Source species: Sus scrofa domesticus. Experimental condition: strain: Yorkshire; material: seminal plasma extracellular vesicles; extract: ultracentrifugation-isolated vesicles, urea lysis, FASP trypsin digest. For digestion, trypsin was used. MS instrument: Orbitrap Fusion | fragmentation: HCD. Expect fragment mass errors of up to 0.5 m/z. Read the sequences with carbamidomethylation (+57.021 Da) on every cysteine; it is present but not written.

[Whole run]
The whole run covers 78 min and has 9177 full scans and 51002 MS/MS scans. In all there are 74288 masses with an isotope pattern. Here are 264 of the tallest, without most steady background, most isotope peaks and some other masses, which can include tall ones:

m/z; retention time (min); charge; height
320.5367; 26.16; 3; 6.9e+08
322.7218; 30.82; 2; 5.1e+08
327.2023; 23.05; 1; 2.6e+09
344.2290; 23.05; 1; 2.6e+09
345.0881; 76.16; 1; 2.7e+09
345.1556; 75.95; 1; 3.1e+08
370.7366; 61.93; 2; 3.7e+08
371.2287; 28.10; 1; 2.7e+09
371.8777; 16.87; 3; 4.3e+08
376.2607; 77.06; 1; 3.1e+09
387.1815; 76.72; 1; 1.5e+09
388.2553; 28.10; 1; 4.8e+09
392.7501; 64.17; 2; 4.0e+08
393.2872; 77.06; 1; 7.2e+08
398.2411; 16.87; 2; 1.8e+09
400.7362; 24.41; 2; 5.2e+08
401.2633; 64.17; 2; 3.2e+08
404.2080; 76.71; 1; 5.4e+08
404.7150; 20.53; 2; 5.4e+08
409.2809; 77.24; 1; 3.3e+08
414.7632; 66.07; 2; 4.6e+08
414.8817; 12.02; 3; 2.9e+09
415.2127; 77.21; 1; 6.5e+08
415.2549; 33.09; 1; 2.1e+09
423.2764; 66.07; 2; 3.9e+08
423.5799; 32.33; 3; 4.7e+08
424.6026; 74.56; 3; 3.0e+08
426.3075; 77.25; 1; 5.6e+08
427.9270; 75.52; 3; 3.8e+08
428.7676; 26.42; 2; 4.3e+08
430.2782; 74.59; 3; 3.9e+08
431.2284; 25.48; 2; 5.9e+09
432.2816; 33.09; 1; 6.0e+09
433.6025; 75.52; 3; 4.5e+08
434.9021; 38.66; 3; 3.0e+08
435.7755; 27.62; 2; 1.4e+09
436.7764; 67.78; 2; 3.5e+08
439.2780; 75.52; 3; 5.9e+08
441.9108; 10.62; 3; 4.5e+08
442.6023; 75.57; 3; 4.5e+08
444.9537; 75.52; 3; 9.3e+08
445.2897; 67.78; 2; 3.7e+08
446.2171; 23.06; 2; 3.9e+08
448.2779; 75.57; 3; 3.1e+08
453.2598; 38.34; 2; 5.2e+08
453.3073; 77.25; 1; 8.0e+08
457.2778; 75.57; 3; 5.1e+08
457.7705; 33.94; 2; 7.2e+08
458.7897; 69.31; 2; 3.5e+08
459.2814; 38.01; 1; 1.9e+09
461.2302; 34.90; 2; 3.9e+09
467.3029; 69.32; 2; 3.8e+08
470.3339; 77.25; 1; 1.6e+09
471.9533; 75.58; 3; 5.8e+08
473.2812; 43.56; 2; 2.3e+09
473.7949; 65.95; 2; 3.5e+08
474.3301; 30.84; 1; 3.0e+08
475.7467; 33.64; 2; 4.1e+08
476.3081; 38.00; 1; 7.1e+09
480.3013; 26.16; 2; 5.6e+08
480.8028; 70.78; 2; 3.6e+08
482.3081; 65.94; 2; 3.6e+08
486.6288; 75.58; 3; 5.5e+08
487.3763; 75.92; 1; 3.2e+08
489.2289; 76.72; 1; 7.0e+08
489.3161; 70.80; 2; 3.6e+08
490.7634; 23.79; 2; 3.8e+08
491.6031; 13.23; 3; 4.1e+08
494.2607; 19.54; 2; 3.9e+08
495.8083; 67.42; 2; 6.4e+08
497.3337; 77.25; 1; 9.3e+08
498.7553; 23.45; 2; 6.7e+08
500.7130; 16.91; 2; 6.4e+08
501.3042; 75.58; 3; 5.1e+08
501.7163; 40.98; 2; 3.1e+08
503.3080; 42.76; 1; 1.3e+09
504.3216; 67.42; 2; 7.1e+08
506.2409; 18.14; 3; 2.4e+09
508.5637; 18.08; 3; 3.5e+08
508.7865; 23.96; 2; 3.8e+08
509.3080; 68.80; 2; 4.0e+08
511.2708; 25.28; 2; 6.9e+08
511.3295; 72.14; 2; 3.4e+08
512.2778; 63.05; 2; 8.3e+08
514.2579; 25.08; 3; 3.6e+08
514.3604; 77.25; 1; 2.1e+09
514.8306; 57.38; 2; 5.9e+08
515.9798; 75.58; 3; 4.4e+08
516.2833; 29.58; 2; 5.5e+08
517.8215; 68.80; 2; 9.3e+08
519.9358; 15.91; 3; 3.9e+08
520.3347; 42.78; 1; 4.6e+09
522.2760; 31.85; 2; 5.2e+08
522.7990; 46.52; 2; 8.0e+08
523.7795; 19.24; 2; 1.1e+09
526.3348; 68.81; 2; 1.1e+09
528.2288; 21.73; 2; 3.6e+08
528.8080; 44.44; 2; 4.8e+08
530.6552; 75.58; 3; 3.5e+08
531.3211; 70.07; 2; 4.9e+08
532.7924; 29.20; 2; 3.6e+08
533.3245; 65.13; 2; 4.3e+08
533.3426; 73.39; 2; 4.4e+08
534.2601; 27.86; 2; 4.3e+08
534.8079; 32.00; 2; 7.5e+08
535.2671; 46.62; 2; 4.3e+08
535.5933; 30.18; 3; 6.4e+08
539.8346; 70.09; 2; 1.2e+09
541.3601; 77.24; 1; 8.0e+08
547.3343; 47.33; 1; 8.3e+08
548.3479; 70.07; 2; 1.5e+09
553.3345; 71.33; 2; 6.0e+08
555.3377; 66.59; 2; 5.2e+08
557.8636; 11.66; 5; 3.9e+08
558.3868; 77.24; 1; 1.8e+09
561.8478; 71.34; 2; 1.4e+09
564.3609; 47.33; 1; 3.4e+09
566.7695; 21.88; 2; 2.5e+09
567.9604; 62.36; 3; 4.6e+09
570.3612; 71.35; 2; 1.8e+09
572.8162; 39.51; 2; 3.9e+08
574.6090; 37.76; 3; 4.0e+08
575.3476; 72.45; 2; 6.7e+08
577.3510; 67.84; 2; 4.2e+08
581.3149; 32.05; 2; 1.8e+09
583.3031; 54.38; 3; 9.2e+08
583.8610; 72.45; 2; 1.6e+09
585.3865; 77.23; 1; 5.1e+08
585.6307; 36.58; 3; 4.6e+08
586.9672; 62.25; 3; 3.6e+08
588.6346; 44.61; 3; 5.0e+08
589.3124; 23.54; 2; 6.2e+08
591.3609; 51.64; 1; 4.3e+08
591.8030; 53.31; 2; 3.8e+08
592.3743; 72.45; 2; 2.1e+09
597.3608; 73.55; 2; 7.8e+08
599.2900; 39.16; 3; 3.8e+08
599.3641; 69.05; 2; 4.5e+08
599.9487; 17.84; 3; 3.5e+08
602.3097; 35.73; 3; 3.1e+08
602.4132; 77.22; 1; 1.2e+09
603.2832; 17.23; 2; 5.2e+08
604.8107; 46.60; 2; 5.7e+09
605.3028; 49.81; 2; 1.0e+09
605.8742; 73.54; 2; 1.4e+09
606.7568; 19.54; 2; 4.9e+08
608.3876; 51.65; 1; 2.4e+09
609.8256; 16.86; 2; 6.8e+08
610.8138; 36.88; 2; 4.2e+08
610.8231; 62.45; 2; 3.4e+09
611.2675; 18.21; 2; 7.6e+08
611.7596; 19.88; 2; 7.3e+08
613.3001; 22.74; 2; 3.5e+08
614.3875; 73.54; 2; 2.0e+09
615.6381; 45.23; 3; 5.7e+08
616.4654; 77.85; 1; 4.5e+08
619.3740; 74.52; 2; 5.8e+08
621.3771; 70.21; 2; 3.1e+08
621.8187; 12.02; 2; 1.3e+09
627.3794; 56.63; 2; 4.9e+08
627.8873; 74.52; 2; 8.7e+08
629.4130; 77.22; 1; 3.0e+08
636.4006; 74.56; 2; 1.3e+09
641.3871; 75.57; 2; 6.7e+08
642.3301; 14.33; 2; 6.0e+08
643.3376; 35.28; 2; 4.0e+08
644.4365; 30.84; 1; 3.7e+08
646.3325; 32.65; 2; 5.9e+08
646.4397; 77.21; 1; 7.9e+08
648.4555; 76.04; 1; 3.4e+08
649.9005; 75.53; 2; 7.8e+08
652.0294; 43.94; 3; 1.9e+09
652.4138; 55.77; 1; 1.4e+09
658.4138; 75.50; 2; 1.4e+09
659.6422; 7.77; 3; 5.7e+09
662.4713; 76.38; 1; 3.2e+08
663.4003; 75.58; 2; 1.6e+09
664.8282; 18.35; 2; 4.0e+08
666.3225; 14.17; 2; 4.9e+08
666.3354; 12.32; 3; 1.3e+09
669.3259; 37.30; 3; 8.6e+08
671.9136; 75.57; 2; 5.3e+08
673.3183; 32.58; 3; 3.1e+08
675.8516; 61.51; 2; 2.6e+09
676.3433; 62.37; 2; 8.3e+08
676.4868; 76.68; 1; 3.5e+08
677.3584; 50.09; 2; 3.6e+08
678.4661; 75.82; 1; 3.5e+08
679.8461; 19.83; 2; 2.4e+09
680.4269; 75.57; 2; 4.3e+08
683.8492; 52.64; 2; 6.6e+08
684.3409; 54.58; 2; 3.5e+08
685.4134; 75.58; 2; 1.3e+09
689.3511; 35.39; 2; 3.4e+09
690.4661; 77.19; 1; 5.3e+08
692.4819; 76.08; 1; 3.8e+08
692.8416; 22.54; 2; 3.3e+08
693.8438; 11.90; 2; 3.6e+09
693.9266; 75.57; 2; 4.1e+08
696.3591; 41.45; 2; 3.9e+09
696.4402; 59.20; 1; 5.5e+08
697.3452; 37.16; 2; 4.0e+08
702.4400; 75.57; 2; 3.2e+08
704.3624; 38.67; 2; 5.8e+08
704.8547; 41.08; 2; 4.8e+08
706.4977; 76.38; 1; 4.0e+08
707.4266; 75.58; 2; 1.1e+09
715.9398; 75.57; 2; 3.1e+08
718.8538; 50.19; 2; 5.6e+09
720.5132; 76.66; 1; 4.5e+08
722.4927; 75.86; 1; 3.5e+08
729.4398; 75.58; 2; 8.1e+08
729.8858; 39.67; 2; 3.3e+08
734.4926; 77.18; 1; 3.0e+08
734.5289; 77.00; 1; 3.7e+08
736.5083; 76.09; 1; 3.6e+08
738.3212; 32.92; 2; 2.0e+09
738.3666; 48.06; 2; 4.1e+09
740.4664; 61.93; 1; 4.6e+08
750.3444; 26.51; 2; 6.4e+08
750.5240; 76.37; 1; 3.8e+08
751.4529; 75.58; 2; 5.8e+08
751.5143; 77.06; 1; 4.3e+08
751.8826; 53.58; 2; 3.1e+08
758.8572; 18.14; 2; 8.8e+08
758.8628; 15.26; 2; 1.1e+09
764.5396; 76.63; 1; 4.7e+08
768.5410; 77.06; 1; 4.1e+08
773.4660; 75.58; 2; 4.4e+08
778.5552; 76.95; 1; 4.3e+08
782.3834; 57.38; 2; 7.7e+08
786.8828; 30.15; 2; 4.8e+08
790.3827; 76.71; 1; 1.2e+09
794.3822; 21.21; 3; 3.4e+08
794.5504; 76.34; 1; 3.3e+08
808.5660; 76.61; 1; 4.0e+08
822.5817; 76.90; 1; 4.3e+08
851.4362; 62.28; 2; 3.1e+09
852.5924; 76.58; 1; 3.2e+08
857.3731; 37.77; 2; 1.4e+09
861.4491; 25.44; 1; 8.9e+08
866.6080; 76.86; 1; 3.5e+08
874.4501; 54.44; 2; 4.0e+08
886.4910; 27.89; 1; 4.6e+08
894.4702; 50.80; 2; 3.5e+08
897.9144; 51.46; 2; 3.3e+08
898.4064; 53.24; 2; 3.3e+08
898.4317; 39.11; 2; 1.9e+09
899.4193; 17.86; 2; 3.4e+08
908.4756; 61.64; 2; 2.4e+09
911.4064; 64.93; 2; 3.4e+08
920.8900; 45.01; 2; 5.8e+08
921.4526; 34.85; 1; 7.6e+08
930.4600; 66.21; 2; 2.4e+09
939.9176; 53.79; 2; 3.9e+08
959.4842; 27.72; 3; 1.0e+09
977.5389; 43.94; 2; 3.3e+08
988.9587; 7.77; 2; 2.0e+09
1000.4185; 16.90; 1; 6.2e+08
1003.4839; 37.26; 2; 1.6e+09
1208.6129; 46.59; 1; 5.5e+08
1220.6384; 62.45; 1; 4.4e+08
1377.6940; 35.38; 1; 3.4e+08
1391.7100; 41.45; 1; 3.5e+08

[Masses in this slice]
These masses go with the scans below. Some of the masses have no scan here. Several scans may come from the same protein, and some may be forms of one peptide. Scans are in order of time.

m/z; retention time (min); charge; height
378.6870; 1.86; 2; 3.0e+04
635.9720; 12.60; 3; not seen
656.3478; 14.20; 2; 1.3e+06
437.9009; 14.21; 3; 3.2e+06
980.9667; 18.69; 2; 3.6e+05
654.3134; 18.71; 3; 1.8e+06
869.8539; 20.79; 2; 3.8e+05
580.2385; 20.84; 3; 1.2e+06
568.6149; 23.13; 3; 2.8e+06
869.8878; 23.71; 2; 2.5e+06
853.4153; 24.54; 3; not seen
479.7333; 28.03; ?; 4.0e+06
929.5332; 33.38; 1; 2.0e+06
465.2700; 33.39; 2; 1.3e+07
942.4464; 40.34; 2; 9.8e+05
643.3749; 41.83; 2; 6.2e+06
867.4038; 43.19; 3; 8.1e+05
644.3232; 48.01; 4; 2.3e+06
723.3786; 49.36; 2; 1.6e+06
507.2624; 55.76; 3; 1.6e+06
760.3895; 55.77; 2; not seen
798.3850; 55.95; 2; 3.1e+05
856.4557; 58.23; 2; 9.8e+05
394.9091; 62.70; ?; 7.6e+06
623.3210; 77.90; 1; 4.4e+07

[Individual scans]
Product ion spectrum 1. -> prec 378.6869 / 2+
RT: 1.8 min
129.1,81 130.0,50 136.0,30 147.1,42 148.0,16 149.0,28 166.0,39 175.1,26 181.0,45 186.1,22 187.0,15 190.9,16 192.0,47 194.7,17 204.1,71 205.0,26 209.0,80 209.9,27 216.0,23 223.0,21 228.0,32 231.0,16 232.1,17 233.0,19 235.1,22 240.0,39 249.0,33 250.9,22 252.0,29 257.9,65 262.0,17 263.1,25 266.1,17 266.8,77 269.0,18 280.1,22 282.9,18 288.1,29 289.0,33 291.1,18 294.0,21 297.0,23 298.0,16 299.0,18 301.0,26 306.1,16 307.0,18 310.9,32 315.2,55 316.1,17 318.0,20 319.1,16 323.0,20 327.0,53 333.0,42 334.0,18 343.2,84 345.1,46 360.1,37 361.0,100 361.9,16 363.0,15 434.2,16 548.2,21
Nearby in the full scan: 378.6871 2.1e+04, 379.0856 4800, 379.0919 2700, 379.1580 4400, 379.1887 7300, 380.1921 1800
Interpreted peaks: [(147.1, "y1 +K"), (204.1, "y2 +G"), (333.0, "y3 +E"), (434.2, "y4 +T"), (548.2, "y5 +N"), (343.2, "y6^2 +H"), (209.0, "b2 +AH"), (323.0, "b3 +N"), (129.1, "y1-H2O"), (186.1, "y2-H2O"), (190.9, "b2-H2O"), (306.1, "b3-NH3"), (181.0, "a2")]
Best match: AHNTEGK
Chance of being right: 99%
Other contenders: none close
From: Peroxiredoxin-5 (PRDX5, A0A8D0VPF4)

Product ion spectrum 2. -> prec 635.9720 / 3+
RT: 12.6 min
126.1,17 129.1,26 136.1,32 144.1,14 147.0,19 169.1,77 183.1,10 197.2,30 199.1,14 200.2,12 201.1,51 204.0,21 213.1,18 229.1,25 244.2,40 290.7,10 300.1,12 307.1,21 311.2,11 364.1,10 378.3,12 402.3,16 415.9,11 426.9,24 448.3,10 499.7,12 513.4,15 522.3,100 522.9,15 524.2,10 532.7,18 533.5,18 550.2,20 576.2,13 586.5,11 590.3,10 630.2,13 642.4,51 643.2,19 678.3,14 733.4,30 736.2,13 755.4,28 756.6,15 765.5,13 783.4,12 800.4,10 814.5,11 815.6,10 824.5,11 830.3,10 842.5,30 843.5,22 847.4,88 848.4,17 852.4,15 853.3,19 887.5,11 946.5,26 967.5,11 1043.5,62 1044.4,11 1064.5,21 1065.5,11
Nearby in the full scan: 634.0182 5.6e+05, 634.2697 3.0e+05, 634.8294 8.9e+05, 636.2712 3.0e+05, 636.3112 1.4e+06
Interpreted peaks: [(147.0, "y1 +K"), (307.1, "y2 +C"), (550.2, "y4 +NE"), (678.3, "y5 +K"), (765.5, "y6 +S"), (852.4, "y7 +S"), (426.9, "y7^2"), (967.5, "y8 +D"), (1064.5, "y9 +P"), (513.4, "b4"), (642.4, "b5 +E"), (755.4, "b6 +I"), (378.3, "b6^2"), (842.5, "b7 +S"), (736.2, "b13^2"), (800.4, "b14^2 +E"), (129.1, "y1-H2O"), (824.5, "b7-H2O"), (630.2, "precursor-H2O^3"), (643.2, "b5+i"), (756.6, "b6+i"), (1065.5, "y9+i")]
Best match: NLREEISPDSSKNECK
Chance of being right: 99%
Other contenders: none close
From: Serotransferrin (A0A8D0WV46)

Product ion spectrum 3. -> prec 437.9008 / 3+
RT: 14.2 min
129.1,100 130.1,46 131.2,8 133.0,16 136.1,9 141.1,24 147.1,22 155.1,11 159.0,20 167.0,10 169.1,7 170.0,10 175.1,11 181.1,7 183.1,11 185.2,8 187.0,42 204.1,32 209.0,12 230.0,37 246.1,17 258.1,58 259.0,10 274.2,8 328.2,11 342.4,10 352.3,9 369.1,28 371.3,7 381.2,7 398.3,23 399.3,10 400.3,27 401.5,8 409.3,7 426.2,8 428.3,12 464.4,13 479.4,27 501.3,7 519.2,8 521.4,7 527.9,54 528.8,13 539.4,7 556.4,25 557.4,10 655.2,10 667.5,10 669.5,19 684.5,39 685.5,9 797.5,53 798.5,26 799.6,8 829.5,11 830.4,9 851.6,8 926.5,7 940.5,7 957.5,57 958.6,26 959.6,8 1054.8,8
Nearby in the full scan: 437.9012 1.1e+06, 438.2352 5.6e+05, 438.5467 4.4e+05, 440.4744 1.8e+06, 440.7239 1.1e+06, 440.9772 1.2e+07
Interpreted peaks: [(147.1, "y1 +K"), (204.1, "y2 +G"), (400.3, "y4 +PV"), (556.4, "y5 +R"), (684.5, "y6 +Q"), (797.5, "y7 +L"), (957.5, "y8 +C"), (479.4, "y8^2"), (1054.8, "y9 +P"), (527.9, "y9^2"), (352.3, "y9^3"), (129.1, "b2 +AG"), (258.1, "b3 +E"), (539.4, "y5-NH3"), (940.5, "y8-NH3"), (230.0, "a3"), (401.5, "y4+i"), (557.4, "y5+i"), (685.5, "y6+i"), (798.5, "y7+i"), (958.6, "y8+i")]
Best match: AGEPCLQRPVGK
Chance of being right: 99%
Other contenders: none close
From: Gamma-interferon-inducible-lysosomal thiol reductase (IFI30, B3SP85)

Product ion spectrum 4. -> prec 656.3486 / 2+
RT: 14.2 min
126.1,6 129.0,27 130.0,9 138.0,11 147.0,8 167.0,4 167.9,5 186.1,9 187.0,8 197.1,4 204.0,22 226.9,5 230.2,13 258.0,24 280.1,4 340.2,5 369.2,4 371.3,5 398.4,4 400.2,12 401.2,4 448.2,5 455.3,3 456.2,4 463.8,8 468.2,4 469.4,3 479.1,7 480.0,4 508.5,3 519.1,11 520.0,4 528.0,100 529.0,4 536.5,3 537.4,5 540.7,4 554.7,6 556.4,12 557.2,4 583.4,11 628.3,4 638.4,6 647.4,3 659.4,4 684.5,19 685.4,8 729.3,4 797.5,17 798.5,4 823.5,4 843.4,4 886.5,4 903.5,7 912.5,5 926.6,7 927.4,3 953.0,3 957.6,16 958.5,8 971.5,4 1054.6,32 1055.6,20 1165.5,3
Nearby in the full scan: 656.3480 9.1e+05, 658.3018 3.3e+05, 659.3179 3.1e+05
Same neutral mass as scan 3, in a different charge state and at about the same time. The peaks in common include scan 3's y2, y4, y5, y6, y7, y8, y9 and y9^2.
Interpreted peaks: [(147.0, "y1 +K"), (204.0, "y2 +G"), (400.2, "y4 +PV"), (556.4, "y5 +R"), (684.5, "y6 +Q"), (797.5, "y7 +L"), (957.6, "y8 +C"), (1054.6, "y9 +P"), (528.0, "y9^2"), (129.0, "b2 +AG"), (258.0, "b3 +E"), (628.3, "b6 +PCL"), (912.5, "b8 +QR"), (186.1, "y2-H2O"), (230.2, "a3"), (583.4, "b11^2 or y10-H2O^2"), (647.4, "precursor-H2O^2"), (401.2, "y4+i"), (557.2, "y5+i"), (685.4, "y6+i"), (798.5, "y7+i"), (958.5, "y8+i"), (1055.6, "y9+i")]
Best match: AGEPCLQRPVGK
Chance of being right: 99%
Other contenders: none close
From: Gamma-interferon-inducible-lysosomal thiol reductase (IFI30, B3SP85)

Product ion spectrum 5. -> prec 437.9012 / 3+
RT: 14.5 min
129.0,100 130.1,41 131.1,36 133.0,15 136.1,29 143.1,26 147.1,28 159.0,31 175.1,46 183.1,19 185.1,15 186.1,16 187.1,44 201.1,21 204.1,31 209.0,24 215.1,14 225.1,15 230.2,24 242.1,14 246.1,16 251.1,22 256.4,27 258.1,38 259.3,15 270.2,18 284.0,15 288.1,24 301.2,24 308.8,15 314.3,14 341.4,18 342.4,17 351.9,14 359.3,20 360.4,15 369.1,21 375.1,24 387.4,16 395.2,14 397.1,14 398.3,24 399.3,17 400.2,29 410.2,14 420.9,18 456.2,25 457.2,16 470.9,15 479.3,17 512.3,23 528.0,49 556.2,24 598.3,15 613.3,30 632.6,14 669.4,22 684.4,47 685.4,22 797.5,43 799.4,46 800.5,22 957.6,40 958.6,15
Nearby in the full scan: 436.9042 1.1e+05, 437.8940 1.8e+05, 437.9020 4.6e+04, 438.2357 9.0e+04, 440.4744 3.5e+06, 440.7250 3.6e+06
Same neutral mass as scan 4, at another charge and at about the same time. Recurring here: that scan's y1, y2, y4, y5, y6, y7, y8 and y9^2.
Interpreted peaks: [(147.1, "y1 +K"), (204.1, "y2 +G"), (400.2, "y4 +PV"), (556.2, "y5 +R"), (684.4, "y6 +Q"), (797.5, "y7 +L"), (957.6, "y8 +C"), (479.3, "y8^2"), (528.0, "y9^2 +P"), (129.0, "b2 +AG"), (258.1, "b3 +E"), (186.1, "y2-H2O"), (187.1, "y2-NH3"), (230.2, "a3"), (685.4, "y6+i"), (958.6, "y8+i")]
Best match: AGEPCLQRPVGK
Chance of being right: 99%
Other contenders: none close
From: Gamma-interferon-inducible-lysosomal thiol reductase (IFI30, B3SP85)

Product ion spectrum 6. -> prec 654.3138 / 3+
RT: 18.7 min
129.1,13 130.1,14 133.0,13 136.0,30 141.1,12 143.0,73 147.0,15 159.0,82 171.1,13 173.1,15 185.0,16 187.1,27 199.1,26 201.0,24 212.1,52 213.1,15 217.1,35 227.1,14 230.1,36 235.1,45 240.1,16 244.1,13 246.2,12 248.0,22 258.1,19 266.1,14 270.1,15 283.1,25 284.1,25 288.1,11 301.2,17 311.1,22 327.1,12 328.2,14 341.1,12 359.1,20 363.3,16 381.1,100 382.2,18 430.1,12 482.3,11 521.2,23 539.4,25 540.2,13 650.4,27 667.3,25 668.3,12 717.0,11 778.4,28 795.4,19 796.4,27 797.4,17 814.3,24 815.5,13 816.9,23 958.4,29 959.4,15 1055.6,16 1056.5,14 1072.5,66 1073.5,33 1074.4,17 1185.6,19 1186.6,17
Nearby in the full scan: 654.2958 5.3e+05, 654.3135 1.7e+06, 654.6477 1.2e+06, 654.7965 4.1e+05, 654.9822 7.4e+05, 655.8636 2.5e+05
Interpreted peaks: [(147.0, "y1 +K"), (284.1, "y2 +H"), (381.1, "y3 +P"), (482.3, "y4 +T"), (539.4, "y5 +G"), (270.1, "y5^2"), (667.3, "y6 +Q"), (795.4, "y7 +Q"), (958.4, "y8 +Y"), (1072.5, "y9 +N"), (1185.6, "y10 +I"), (717.0, "y12^2 +SC"), (816.9, "y14^2 +AE"), (143.0, "b2 +AA"), (230.1, "b3 +S"), (130.1, "y1-NH3"), (266.1, "y2-H2O"), (212.1, "b3-H2O"), (311.1, "b4-H2O"), (301.2, "a4"), (521.2, "y5-H2O or y13^3"), (136.0, "imm(Y)"), (668.3, "y6+i"), (959.4, "y8+i"), (1073.5, "y9+i"), (1186.6, "y10+i")]
Best match: AASVAESCINYQQGTPHK
Chance of being right: 99%
Other contenders: none close
From: Latexin (LXN, A0A8D1I9F1)

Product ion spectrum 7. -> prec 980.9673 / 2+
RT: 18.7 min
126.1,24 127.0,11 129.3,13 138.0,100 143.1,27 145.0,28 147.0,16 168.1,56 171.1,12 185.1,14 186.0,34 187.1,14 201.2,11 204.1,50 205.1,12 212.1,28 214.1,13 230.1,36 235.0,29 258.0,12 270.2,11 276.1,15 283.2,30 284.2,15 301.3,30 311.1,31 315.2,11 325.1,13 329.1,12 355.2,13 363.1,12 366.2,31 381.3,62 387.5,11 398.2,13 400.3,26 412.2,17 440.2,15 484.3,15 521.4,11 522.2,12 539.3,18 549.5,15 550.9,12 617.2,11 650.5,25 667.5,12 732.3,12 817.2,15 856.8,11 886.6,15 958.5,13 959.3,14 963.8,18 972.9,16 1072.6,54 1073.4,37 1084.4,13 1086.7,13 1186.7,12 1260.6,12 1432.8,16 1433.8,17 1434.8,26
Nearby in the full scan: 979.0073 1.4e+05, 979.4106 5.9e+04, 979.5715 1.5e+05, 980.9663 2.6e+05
The same neutral mass as scan 6, in a different charge state and at about the same time. Recurring here: that scan's b2, b3, y2, y3, y5, y6, y8 and y9.
Interpreted peaks: [(284.2, "y2 +HK"), (381.3, "y3 +P"), (539.3, "y5 +GT"), (667.5, "y6 +Q"), (958.5, "y8 +YQ"), (1072.6, "y9 +N"), (1432.8, "y12 +SCI"), (143.1, "b2 +AA"), (230.1, "b3 +S"), (329.1, "b4 +V"), (400.3, "b5 +A"), (363.1, "y3-H2O"), (521.4, "y5-H2O"), (522.2, "y5-NH3"), (212.1, "b3-H2O"), (311.1, "b4-H2O"), (301.3, "a4"), (1073.4, "y9+i"), (1433.8, "y12+i")]
Best match: AASVAESCINYQQGTPHK
Chance of being right: 99%
Other contenders: none close
From: Latexin (LXN, A0A8D1I9F1)

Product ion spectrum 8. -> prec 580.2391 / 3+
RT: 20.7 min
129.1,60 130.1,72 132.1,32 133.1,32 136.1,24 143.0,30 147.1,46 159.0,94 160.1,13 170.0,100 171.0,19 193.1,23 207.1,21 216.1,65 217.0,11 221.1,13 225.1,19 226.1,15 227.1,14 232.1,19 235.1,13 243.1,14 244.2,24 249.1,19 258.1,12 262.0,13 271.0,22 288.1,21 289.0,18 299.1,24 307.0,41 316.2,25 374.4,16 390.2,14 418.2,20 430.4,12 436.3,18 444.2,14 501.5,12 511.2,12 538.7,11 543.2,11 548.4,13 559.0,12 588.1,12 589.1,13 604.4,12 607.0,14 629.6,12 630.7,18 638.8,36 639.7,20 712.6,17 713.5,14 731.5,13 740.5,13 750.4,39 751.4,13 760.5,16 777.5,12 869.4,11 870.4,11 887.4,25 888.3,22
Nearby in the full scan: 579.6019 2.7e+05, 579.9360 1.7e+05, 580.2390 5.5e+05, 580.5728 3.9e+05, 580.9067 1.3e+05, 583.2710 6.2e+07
Interpreted peaks: [(147.1, "y1 +K"), (307.0, "y2 +C"), (436.3, "y3 +E"), (750.4, "y6 +GEQ"), (887.4, "y7 +H"), (444.2, "y7^2"), (638.8, "y10^2 +TCQ"), (712.6, "y11^2 +F"), (316.2, "b2 +WE"), (129.1, "y1-H2O"), (288.1, "a2"), (588.1, "y9^2 or b9^2"), (159.0, "imm(W)"), (751.4, "y6+i")]
Best match: WEFTCQHGEQECK
Chance of being right: 99%
Other contenders: none close
From: Gamma-interferon-inducible-lysosomal thiol reductase (IFI30, B3SP85)

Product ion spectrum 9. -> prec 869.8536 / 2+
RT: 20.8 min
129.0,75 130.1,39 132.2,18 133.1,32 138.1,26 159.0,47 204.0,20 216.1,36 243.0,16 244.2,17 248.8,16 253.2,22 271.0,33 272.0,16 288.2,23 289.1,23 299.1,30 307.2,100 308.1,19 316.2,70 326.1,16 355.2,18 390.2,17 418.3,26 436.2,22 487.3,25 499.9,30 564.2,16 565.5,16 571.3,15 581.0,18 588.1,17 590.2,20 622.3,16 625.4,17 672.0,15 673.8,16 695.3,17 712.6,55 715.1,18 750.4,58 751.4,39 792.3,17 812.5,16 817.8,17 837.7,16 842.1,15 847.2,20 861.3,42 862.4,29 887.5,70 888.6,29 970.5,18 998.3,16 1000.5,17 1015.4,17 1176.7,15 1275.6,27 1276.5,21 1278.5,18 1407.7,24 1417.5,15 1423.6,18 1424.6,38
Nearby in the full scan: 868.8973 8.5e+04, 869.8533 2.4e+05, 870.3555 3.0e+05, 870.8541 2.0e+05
The same neutral mass as scan 8, at another charge and at about the same time. The peaks in common include scan 8's b2, y2, y3, y6, y7 and y11^2.
Interpreted peaks: [(307.2, "y2 +CK"), (436.2, "y3 +E"), (750.4, "y6 +GEQ"), (887.5, "y7 +H"), (1015.4, "y8 +Q"), (1423.6, "y11 +FTC"), (712.6, "y11^2"), (316.2, "b2 +WE"), (289.1, "y2-H2O"), (418.3, "y3-H2O"), (288.2, "a2"), (564.2, "y4 or b4"), (861.3, "precursor-H2O^2"), (888.6, "y7+i")]
Best match: WEFTCQHGEQECK
Chance of being right: 99%
Other contenders: none close
From: Gamma-interferon-inducible-lysosomal thiol reductase (IFI30, B3SP85)

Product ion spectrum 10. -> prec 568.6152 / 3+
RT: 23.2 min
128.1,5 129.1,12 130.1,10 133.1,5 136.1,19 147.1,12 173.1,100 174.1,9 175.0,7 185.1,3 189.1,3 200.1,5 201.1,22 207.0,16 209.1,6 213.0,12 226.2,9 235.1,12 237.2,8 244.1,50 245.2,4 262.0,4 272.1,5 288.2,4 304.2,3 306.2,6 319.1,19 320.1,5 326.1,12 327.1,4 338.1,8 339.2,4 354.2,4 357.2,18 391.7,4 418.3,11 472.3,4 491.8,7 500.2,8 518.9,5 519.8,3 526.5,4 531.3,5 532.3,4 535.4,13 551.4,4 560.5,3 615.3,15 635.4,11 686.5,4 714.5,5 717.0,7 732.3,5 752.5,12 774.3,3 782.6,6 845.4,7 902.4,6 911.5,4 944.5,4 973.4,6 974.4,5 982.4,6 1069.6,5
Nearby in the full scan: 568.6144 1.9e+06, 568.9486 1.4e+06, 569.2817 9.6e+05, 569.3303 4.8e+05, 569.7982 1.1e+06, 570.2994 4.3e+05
Interpreted peaks: [(147.1, "y1 +K"), (319.1, "y3 +GD"), (418.3, "y4 +V"), (531.3, "y5 +L"), (845.4, "y8 +DQA"), (982.4, "y9 +H"), (491.8, "y9^2"), (1069.6, "y10 +S"), (535.4, "y10^2"), (357.2, "y10^3"), (717.0, "y13^2 +YAE"), (752.5, "y14^2 +A"), (201.1, "b2 +SI"), (129.1, "y1-H2O"), (173.1, "a2"), (244.1, "a3"), (136.1, "imm(Y)")]
Best match: SIAYAESHDQALVGDK
Chance of being right: 99%
Other contenders: none close
From: 1,4-alpha-glucan-branching enzyme (GBE1, A0A4X1UK09)

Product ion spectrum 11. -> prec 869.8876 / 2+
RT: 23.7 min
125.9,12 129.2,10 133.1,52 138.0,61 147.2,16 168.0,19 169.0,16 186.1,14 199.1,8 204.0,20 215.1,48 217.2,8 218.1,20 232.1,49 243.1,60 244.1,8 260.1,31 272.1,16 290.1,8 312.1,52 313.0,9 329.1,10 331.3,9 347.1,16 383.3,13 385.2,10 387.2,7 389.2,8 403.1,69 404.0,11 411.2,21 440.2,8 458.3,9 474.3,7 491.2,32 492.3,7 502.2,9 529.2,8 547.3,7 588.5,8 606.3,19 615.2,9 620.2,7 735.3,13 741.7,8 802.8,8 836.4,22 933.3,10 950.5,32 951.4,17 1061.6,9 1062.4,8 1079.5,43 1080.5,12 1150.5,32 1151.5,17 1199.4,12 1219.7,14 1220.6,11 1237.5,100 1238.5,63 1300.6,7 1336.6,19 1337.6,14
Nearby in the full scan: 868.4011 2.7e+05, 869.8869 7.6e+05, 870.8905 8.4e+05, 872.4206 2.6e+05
Interpreted peaks: [(147.2, "y1 +K"), (218.1, "y2 +A"), (331.3, "y3 +I"), (491.2, "y4 +C"), (606.3, "y5 +D"), (735.3, "y6 +E"), (836.4, "y7 +T"), (950.5, "y8 +N"), (1079.5, "y9 +E"), (1150.5, "y10 +A"), (1237.5, "y11 +S"), (1336.6, "y12 +V"), (243.1, "b2 +IE"), (403.1, "b3 +C"), (502.2, "b4 +V"), (129.2, "y1-H2O"), (933.3, "y8-NH3"), (385.2, "b3-H2O"), (215.1, "a2"), (404.0, "b3+i"), (492.3, "y4+i"), (951.4, "y8+i"), (1080.5, "y9+i"), (1151.5, "y10+i"), (1238.5, "y11+i"), (1337.6, "y12+i")]
Best match: IECVSAENTEDCIAK
Chance of being right: 99%
Other contenders: none close
From: Serotransferrin (A0A8D0WV46)

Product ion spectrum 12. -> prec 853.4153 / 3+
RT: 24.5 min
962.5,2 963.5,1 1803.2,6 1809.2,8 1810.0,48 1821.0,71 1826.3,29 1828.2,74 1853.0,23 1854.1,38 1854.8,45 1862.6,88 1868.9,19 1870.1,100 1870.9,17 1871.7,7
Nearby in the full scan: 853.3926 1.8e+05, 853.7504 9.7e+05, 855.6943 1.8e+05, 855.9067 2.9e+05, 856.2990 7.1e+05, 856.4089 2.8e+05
Interpreted peaks: [(962.5, "y9"), (963.5, "y9+i")]
Best match: NHDSSQPTTPSQSSAAPTPAPNLPR
Chance of being right: 60%
Other contenders: none close
From: Multivesicular body subunit 12B (MVB12B, A0A8D1YC17), if the peptide is right

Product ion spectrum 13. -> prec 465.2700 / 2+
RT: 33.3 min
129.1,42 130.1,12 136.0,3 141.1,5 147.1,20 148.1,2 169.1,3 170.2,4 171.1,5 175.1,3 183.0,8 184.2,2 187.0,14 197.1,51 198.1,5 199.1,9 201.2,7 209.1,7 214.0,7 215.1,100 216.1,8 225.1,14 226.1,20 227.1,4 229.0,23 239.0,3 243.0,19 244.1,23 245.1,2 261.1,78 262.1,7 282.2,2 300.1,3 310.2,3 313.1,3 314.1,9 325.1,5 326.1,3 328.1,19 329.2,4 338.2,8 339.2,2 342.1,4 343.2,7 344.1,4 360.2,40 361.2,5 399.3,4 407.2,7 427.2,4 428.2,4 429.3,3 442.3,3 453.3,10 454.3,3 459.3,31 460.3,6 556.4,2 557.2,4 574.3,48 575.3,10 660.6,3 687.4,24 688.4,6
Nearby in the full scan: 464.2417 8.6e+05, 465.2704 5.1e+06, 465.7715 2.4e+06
Interpreted peaks: [(147.1, "y1 +K"), (261.1, "y2 +N"), (360.2, "y3 +V"), (459.3, "y4 +V"), (574.3, "y5 +D"), (687.4, "y6 +L"), (243.0, "b2 +EL"), (129.1, "y1-H2O"), (244.1, "y2-NH3"), (343.2, "y3-NH3"), (557.2, "y5-NH3"), (225.1, "b2-H2O"), (226.1, "b2-NH3"), (338.2, "b3-H2O"), (453.3, "b4-H2O"), (215.1, "a2"), (328.1, "a3"), (361.2, "y3+i"), (454.3, "b4-H2O+i"), (460.3, "y4+i"), (575.3, "y5+i"), (688.4, "y6+i")]
Best match: ELLDVVNK
Chance of being right: 99%
Other contenders: none close
From: S-adenosylmethionine synthase (MAT1A, A0A8D1MTS3)

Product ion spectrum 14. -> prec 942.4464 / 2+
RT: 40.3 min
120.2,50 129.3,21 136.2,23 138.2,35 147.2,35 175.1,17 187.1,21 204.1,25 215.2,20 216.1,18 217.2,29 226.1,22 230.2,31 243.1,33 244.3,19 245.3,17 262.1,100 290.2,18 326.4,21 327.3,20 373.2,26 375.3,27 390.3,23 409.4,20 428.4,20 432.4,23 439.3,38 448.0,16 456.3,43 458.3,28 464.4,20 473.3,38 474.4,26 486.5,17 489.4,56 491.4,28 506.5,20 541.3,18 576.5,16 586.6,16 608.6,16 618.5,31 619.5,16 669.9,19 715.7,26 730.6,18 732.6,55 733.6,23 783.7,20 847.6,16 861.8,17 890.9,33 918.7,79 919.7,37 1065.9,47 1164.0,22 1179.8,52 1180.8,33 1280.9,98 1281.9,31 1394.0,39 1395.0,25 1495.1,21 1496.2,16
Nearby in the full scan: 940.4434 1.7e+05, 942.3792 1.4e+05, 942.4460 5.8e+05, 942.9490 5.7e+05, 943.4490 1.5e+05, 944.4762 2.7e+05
Interpreted peaks: [(147.2, "y1 +K"), (375.3, "y3 +ID"), (432.4, "y4 +G"), (489.4, "y5 +G"), (618.5, "y6 +E"), (732.6, "y7 +N"), (861.8, "y8 +E"), (918.7, "y9 +G"), (1065.9, "y10 +F"), (1179.8, "y11 +N"), (1280.9, "y12 +T"), (1394.0, "y13 +L"), (1495.1, "y14 +T"), (390.3, "b3 +FNQ"), (491.4, "b4 +T"), (129.3, "y1-H2O"), (715.7, "y7-NH3"), (373.2, "b3-NH3"), (473.3, "b4-H2O"), (586.6, "b5-H2O"), (576.5, "a5"), (262.1, "b2 or y2"), (619.5, "y6+i"), (733.6, "y7+i"), (919.7, "y9+i"), (1180.8, "y11+i"), (1281.9, "y12+i"), (1395.0, "y13+i"), (1496.2, "y14+i")]
Best match: FNQTLTNFGENEGGIDK
Chance of being right: 99%
Other contenders: none close
From: 1,4-alpha-glucan-branching enzyme (GBE1, A0A4X1UK09)

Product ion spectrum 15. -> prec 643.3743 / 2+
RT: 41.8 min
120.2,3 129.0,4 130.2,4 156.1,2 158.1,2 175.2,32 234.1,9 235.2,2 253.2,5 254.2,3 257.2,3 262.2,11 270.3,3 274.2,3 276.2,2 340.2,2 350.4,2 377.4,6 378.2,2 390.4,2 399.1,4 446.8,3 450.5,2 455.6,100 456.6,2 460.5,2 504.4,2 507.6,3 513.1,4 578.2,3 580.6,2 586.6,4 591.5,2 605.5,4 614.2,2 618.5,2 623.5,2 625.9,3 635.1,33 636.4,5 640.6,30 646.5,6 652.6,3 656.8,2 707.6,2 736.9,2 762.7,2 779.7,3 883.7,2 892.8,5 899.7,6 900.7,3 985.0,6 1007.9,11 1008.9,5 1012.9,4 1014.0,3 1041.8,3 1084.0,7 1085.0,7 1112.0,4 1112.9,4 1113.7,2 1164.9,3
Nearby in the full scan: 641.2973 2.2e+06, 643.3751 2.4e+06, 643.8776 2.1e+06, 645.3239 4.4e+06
Interpreted peaks: [(175.2, "y1 +R"), (274.2, "y2 +V"), (640.6, "y6"), (399.1, "y7^2 +R"), (455.6, "y8^2 +L"), (513.1, "y9^2 +D"), (586.6, "y10^2 +F"), (262.2, "b2 +NF"), (377.4, "b3 +D"), (646.5, "b5 +LR"), (899.7, "b8 +PGV"), (1012.9, "b9 +I"), (1112.0, "b10 +V"), (779.7, "y7-NH3"), (892.8, "y8-NH3"), (1007.9, "y9-NH3"), (234.1, "a2"), (120.2, "imm(F)"), (378.2, "b3+i"), (900.7, "b8+i"), (1008.9, "y9-NH3+i"), (1014.0, "b9+i"), (1112.9, "b10+i")]
Best match: NFDLRPGVIVR
Chance of being right: 95%
Other contenders: none close
From: S-adenosylmethionine synthase (MAT1A, A0A8D1MTS3)

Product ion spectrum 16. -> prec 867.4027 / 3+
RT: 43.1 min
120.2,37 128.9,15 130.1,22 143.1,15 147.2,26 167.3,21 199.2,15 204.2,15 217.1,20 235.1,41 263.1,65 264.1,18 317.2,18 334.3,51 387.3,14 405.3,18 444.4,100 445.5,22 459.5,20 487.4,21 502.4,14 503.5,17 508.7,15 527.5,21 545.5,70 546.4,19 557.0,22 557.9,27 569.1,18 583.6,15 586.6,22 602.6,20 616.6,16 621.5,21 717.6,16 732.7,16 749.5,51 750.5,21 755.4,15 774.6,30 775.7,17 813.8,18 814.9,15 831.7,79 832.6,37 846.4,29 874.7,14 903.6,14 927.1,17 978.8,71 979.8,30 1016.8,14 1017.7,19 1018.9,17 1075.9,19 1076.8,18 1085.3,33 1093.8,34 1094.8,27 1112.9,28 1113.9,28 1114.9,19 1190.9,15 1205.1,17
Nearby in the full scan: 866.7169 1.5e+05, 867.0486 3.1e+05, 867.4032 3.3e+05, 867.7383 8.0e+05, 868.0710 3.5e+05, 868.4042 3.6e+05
Interpreted peaks: [(147.2, "y1 +K"), (444.4, "y4 +PSL"), (545.5, "y5 +T"), (717.6, "y7 +GD"), (774.6, "y8 +G"), (831.7, "y9 +G"), (978.8, "y10 +F"), (1093.8, "y11 +D"), (263.1, "b2 +FD"), (334.3, "b3 +A"), (749.5, "b6 +VCR"), (846.4, "b7 +P"), (903.6, "b8 +G"), (1017.7, "b9 +N"), (527.5, "y5-H2O"), (235.1, "a2"), (120.2, "imm(F)"), (445.5, "y4+i"), (546.4, "y5+i"), (750.5, "b6+i"), (775.7, "y8+i"), (832.6, "y9+i"), (979.8, "y10+i"), (1094.8, "y11+i")]
Best match: FDAVCRPGNFSQQDFGGGDTPSLK
Chance of being right: 99%
Other contenders: none close
From: GDP-fucose pyrophosphorylase domain-containing protein (A0A4X1UG05)

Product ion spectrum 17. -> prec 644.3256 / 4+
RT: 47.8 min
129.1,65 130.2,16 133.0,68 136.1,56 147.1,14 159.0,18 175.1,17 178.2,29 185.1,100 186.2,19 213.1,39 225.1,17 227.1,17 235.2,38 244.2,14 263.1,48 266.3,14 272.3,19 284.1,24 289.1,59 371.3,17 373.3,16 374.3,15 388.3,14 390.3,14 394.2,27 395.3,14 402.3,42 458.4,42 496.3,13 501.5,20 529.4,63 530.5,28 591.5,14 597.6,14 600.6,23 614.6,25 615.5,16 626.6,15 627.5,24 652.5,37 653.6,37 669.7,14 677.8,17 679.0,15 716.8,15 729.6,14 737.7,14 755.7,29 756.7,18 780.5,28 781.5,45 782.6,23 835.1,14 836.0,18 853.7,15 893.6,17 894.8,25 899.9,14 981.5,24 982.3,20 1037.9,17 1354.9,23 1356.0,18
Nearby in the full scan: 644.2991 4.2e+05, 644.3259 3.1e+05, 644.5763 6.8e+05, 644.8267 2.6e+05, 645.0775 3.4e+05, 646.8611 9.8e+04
Interpreted peaks: [(147.1, "y1 +K"), (284.1, "y2 +H"), (371.3, "y3 +S"), (458.4, "y4 +S"), (529.4, "y5 +A"), (755.7, "y7 +IL"), (1354.9, "y12"), (677.8, "y12^2"), (835.1, "y15^2 +GEK"), (899.9, "y16^2 +E"), (981.5, "y17^2 +Y"), (1037.9, "y18^2 +L"), (213.1, "b2 +LV"), (373.3, "b3 +C"), (501.5, "b4 +Q"), (614.6, "b5 +L"), (266.3, "y2-H2O"), (185.1, "a2"), (136.1, "imm(Y)"), (530.5, "y5+i"), (756.7, "y7+i"), (1356.0, "y12+i")]
Best match: LVCQLYEGEKPDVCQILASSHK
Chance of being right: 99%
Other contenders: none close
From: Gamma-interferon-inducible-lysosomal thiol reductase (IFI30, B3SP85)

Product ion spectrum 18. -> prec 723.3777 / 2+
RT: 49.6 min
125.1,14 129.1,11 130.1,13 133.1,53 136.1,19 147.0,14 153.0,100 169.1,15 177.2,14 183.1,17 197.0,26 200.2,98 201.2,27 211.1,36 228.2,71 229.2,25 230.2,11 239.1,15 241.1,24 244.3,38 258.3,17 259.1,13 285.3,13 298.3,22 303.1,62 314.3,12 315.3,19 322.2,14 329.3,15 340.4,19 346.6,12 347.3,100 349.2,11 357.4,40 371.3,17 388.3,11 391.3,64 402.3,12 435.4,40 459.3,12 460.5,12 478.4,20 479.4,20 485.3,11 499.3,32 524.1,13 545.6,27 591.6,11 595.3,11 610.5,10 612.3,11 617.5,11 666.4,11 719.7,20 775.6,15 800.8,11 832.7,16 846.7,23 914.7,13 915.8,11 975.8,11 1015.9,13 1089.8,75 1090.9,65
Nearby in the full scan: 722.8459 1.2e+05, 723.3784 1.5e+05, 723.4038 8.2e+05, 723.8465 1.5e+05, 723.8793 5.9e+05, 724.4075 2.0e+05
Interpreted peaks: [(147.0, "y1 +K"), (244.3, "y2 +P"), (315.3, "y3 +A"), (478.4, "y4 +Y"), (591.6, "y5 +I"), (719.7, "y6 +Q"), (832.7, "y7 +L"), (1089.8, "y9 +PC"), (545.6, "y9^2"), (666.4, "y11^2 +LE"), (228.2, "b2 +NL"), (357.4, "b3 +E"), (130.1, "y1-NH3"), (298.3, "y3-NH3"), (211.1, "b2-NH3"), (340.4, "b3-NH3"), (200.2, "a2"), (329.3, "a3"), (136.1, "imm(Y)"), (1090.9, "y9+i")]
Best match: NLEPCLQIYAPK
Chance of being right: 99%
Other contenders: none close
From: Gamma-interferon-inducible-lysosomal thiol reductase (IFI30, B3SP85)

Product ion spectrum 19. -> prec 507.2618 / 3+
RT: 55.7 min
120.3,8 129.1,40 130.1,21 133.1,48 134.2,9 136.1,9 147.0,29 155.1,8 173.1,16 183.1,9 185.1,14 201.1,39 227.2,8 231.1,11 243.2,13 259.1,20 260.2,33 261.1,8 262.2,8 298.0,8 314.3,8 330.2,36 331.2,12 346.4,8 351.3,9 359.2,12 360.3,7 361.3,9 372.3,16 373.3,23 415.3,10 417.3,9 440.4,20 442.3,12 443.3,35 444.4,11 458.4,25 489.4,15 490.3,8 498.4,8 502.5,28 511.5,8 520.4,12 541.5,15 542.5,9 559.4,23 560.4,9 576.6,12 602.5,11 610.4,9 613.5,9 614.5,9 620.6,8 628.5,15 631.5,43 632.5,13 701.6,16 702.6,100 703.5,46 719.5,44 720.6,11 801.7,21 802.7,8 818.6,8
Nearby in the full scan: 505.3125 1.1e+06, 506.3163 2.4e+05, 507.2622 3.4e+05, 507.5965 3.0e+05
Interpreted peaks: [(260.2, "y2 +LK"), (373.3, "y3 +L"), (502.5, "y4 +E"), (631.5, "y5 +E"), (702.6, "y6 +A"), (801.7, "y7 +V"), (231.1, "b2 +DD"), (359.2, "b3 +K"), (458.4, "b4 +V"), (559.4, "b5 +T"), (719.5, "b6 +C"), (818.6, "b7 +V"), (129.1, "y1-H2O"), (613.5, "y5-H2O"), (614.5, "y5-NH3"), (440.4, "b4-H2O"), (541.5, "b5-H2O"), (560.4, "b5+i"), (632.5, "y5+i"), (703.5, "y6+i"), (720.6, "b6+i"), (802.7, "y7+i")]
Best match: DDKVTCVAEELLK
Chance of being right: 99%
Other contenders: none close
From: Serotransferrin (A0A8D0WV46)

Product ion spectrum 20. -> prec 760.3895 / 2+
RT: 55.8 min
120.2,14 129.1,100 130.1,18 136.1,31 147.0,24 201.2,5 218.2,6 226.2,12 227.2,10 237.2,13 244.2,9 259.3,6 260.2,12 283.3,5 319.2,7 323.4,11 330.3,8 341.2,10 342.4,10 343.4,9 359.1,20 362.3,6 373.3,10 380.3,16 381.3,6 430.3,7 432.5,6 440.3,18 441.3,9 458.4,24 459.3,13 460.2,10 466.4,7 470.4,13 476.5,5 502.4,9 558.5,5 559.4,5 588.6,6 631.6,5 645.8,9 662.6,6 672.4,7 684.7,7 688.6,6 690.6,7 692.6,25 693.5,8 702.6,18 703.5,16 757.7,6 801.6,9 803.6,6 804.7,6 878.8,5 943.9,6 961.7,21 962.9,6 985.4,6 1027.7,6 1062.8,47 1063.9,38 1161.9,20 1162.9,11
The same neutral mass as scan 19, in a different charge state and at about the same time. Shared peaks include that scan's b3, b4, y2, y3, y4, y5, y6 and y7.
Interpreted peaks: [(147.0, "y1 +K"), (260.2, "y2 +L"), (373.3, "y3 +L"), (502.4, "y4 +E"), (631.6, "y5 +E"), (702.6, "y6 +A"), (801.6, "y7 +V"), (961.7, "y8 +C"), (1062.8, "y9 +T"), (1161.9, "y10 +V"), (645.8, "y11^2 +K"), (359.1, "b3 +DDK"), (458.4, "b4 +V"), (129.1, "y1-H2O"), (684.7, "y6-H2O"), (341.2, "b3-H2O"), (440.3, "b4-H2O"), (430.3, "a4"), (1063.9, "y9+i"), (1162.9, "y10+i")]
Best match: DDKVTCVAEELLK
Chance of being right: 99%
Other contenders: none close
From: Serotransferrin (A0A8D0WV46)

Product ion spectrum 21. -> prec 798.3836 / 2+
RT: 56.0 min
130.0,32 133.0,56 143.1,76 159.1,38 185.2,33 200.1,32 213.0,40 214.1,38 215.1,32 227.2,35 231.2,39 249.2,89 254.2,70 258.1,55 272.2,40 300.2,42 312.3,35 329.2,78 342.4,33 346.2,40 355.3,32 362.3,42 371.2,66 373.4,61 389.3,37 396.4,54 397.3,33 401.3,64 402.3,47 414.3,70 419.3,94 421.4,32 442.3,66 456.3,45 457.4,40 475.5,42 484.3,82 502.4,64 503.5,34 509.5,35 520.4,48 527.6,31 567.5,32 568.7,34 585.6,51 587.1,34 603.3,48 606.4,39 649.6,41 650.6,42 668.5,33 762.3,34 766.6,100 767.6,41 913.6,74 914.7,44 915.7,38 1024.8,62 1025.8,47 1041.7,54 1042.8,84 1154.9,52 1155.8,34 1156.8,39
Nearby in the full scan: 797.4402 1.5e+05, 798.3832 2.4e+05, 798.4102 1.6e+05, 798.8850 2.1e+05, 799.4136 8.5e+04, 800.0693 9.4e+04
Interpreted peaks: [(475.5, "y4"), (606.4, "y5 +M"), (766.6, "y6 +C"), (913.6, "y7 +F"), (1041.7, "y8 +Q"), (1154.9, "y9 +L"), (143.1, "b2 +AA"), (329.2, "b4 +AD"), (442.3, "b5 +L"), (767.6, "y6+i"), (914.7, "y7+i"), (1155.8, "y9+i")]
Best match: AAADLLQFCMEQAK
Chance of being right: 99%
Other contenders: none close
From: Guanine nucleotide-binding protein subunit gamma (A0A8D1Y655)

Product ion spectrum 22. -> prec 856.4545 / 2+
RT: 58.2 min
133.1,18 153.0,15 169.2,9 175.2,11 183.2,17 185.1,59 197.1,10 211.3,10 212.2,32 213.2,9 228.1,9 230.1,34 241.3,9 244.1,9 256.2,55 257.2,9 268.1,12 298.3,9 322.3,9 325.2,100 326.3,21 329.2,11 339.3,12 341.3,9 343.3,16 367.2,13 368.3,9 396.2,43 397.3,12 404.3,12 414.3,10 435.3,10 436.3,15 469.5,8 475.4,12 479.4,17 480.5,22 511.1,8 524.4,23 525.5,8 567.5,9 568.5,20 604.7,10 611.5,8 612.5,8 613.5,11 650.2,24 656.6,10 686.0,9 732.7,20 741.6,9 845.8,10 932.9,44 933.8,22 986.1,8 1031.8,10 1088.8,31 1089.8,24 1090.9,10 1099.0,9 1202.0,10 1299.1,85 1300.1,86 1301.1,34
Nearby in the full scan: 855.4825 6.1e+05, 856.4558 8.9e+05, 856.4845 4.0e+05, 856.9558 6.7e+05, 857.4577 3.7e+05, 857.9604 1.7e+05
Interpreted peaks: [(175.2, "y1 +R"), (404.3, "y3 +TQ"), (475.4, "y4 +A"), (604.7, "y5 +E"), (732.7, "y6 +Q"), (845.8, "y7 +L"), (932.9, "y8 +S"), (1031.8, "y9 +V"), (1088.8, "y10 +G"), (1202.0, "y11 +L"), (1299.1, "y12 +P"), (650.2, "y12^2"), (185.1, "b2 +(ac)-AA"), (256.2, "b3 +A"), (343.3, "b4 +S"), (414.3, "b5 +A"), (325.2, "b4-H2O"), (933.8, "y8+i"), (1089.8, "y10+i"), (1300.1, "y12+i")]
Best match: (ac)-AAASAPLGVSLQEATQR
Chance of being right: 99%
Other contenders: none close
From: GDP-fucose pyrophosphorylase domain-containing protein (A0A4X1UG05)

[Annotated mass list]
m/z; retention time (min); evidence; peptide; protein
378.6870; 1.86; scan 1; AHNTEGK; PRDX5
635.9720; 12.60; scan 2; NLREEISPDSSKNECK; Serotransferrin (A0A8D0WV46)
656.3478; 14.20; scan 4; AGEPCLQRPVGK; IFI30
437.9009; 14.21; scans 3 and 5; AGEPCLQRPVGK; IFI30
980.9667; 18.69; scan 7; AASVAESCINYQQGTPHK; LXN
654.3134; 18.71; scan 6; AASVAESCINYQQGTPHK; LXN
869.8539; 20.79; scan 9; WEFTCQHGEQECK; IFI30
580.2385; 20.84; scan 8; WEFTCQHGEQECK; IFI30
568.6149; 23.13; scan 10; SIAYAESHDQALVGDK; GBE1
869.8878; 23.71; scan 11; IECVSAENTEDCIAK; Serotransferrin (A0A8D0WV46)
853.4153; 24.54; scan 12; NHDSSQPTTPSQSSAAPTPAPNLPR (uncertain); MVB12B, if the peptide is right
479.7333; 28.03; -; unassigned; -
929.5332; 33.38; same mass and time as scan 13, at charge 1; ELLDVVNK; MAT1A
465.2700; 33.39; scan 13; ELLDVVNK; MAT1A
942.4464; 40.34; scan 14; FNQTLTNFGENEGGIDK; GBE1
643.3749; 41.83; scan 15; NFDLRPGVIVR; MAT1A
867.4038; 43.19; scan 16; FDAVCRPGNFSQQDFGGGDTPSLK; GDP-fucose pyrophosphorylase domain-containing protein (A0A4X1UG05)
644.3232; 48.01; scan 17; LVCQLYEGEKPDVCQILASSHK; IFI30
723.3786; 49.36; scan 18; NLEPCLQIYAPK; IFI30
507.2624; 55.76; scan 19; DDKVTCVAEELLK; Serotransferrin (A0A8D0WV46)
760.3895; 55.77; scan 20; DDKVTCVAEELLK; Serotransferrin (A0A8D0WV46)
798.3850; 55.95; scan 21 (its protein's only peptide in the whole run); AAADLLQFCMEQAK; Guanine nucleotide-binding protein subunit gamma (A0A8D1Y655) (rests on one peptide)
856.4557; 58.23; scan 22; (ac)-AAASAPLGVSLQEATQR; GDP-fucose pyrophosphorylase domain-containing protein (A0A4X1UG05)
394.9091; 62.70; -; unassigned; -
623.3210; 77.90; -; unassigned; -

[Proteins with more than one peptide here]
- Scans 2, 11, 19 and 20: 3 peptides of Serotransferrin (A0A8D0WV46). These scans cover residues 344-359, 385-399 and 615-627 of its 711 residues.
- Scans 3, 4, 5, 8, 9, 17 and 18: 4 peptides of Gamma-interferon-inducible-lysosomal thiol reductase (IFI30, B3SP85). These scans cover residues 41-52, 109-121, 154-165 and 220-241 of its 246 residues.
- Scans 10 and 14: 2 peptides of 1,4-alpha-glucan-branching enzyme (GBE1, A0A4X1UK09). These scans cover residues 52-68 and 473-488 of its 702 residues.
- Scans 13 and 15: 2 peptides of S-adenosylmethionine synthase (MAT1A, A0A8D1MTS3). These scans cover residues 345-363 of its 436 residues.
- Scans 16 and 22: 2 peptides of GDP-fucose pyrophosphorylase domain-containing protein (A0A4X1UG05). These scans cover residues 2-18 and 239-262 of its 599 residues.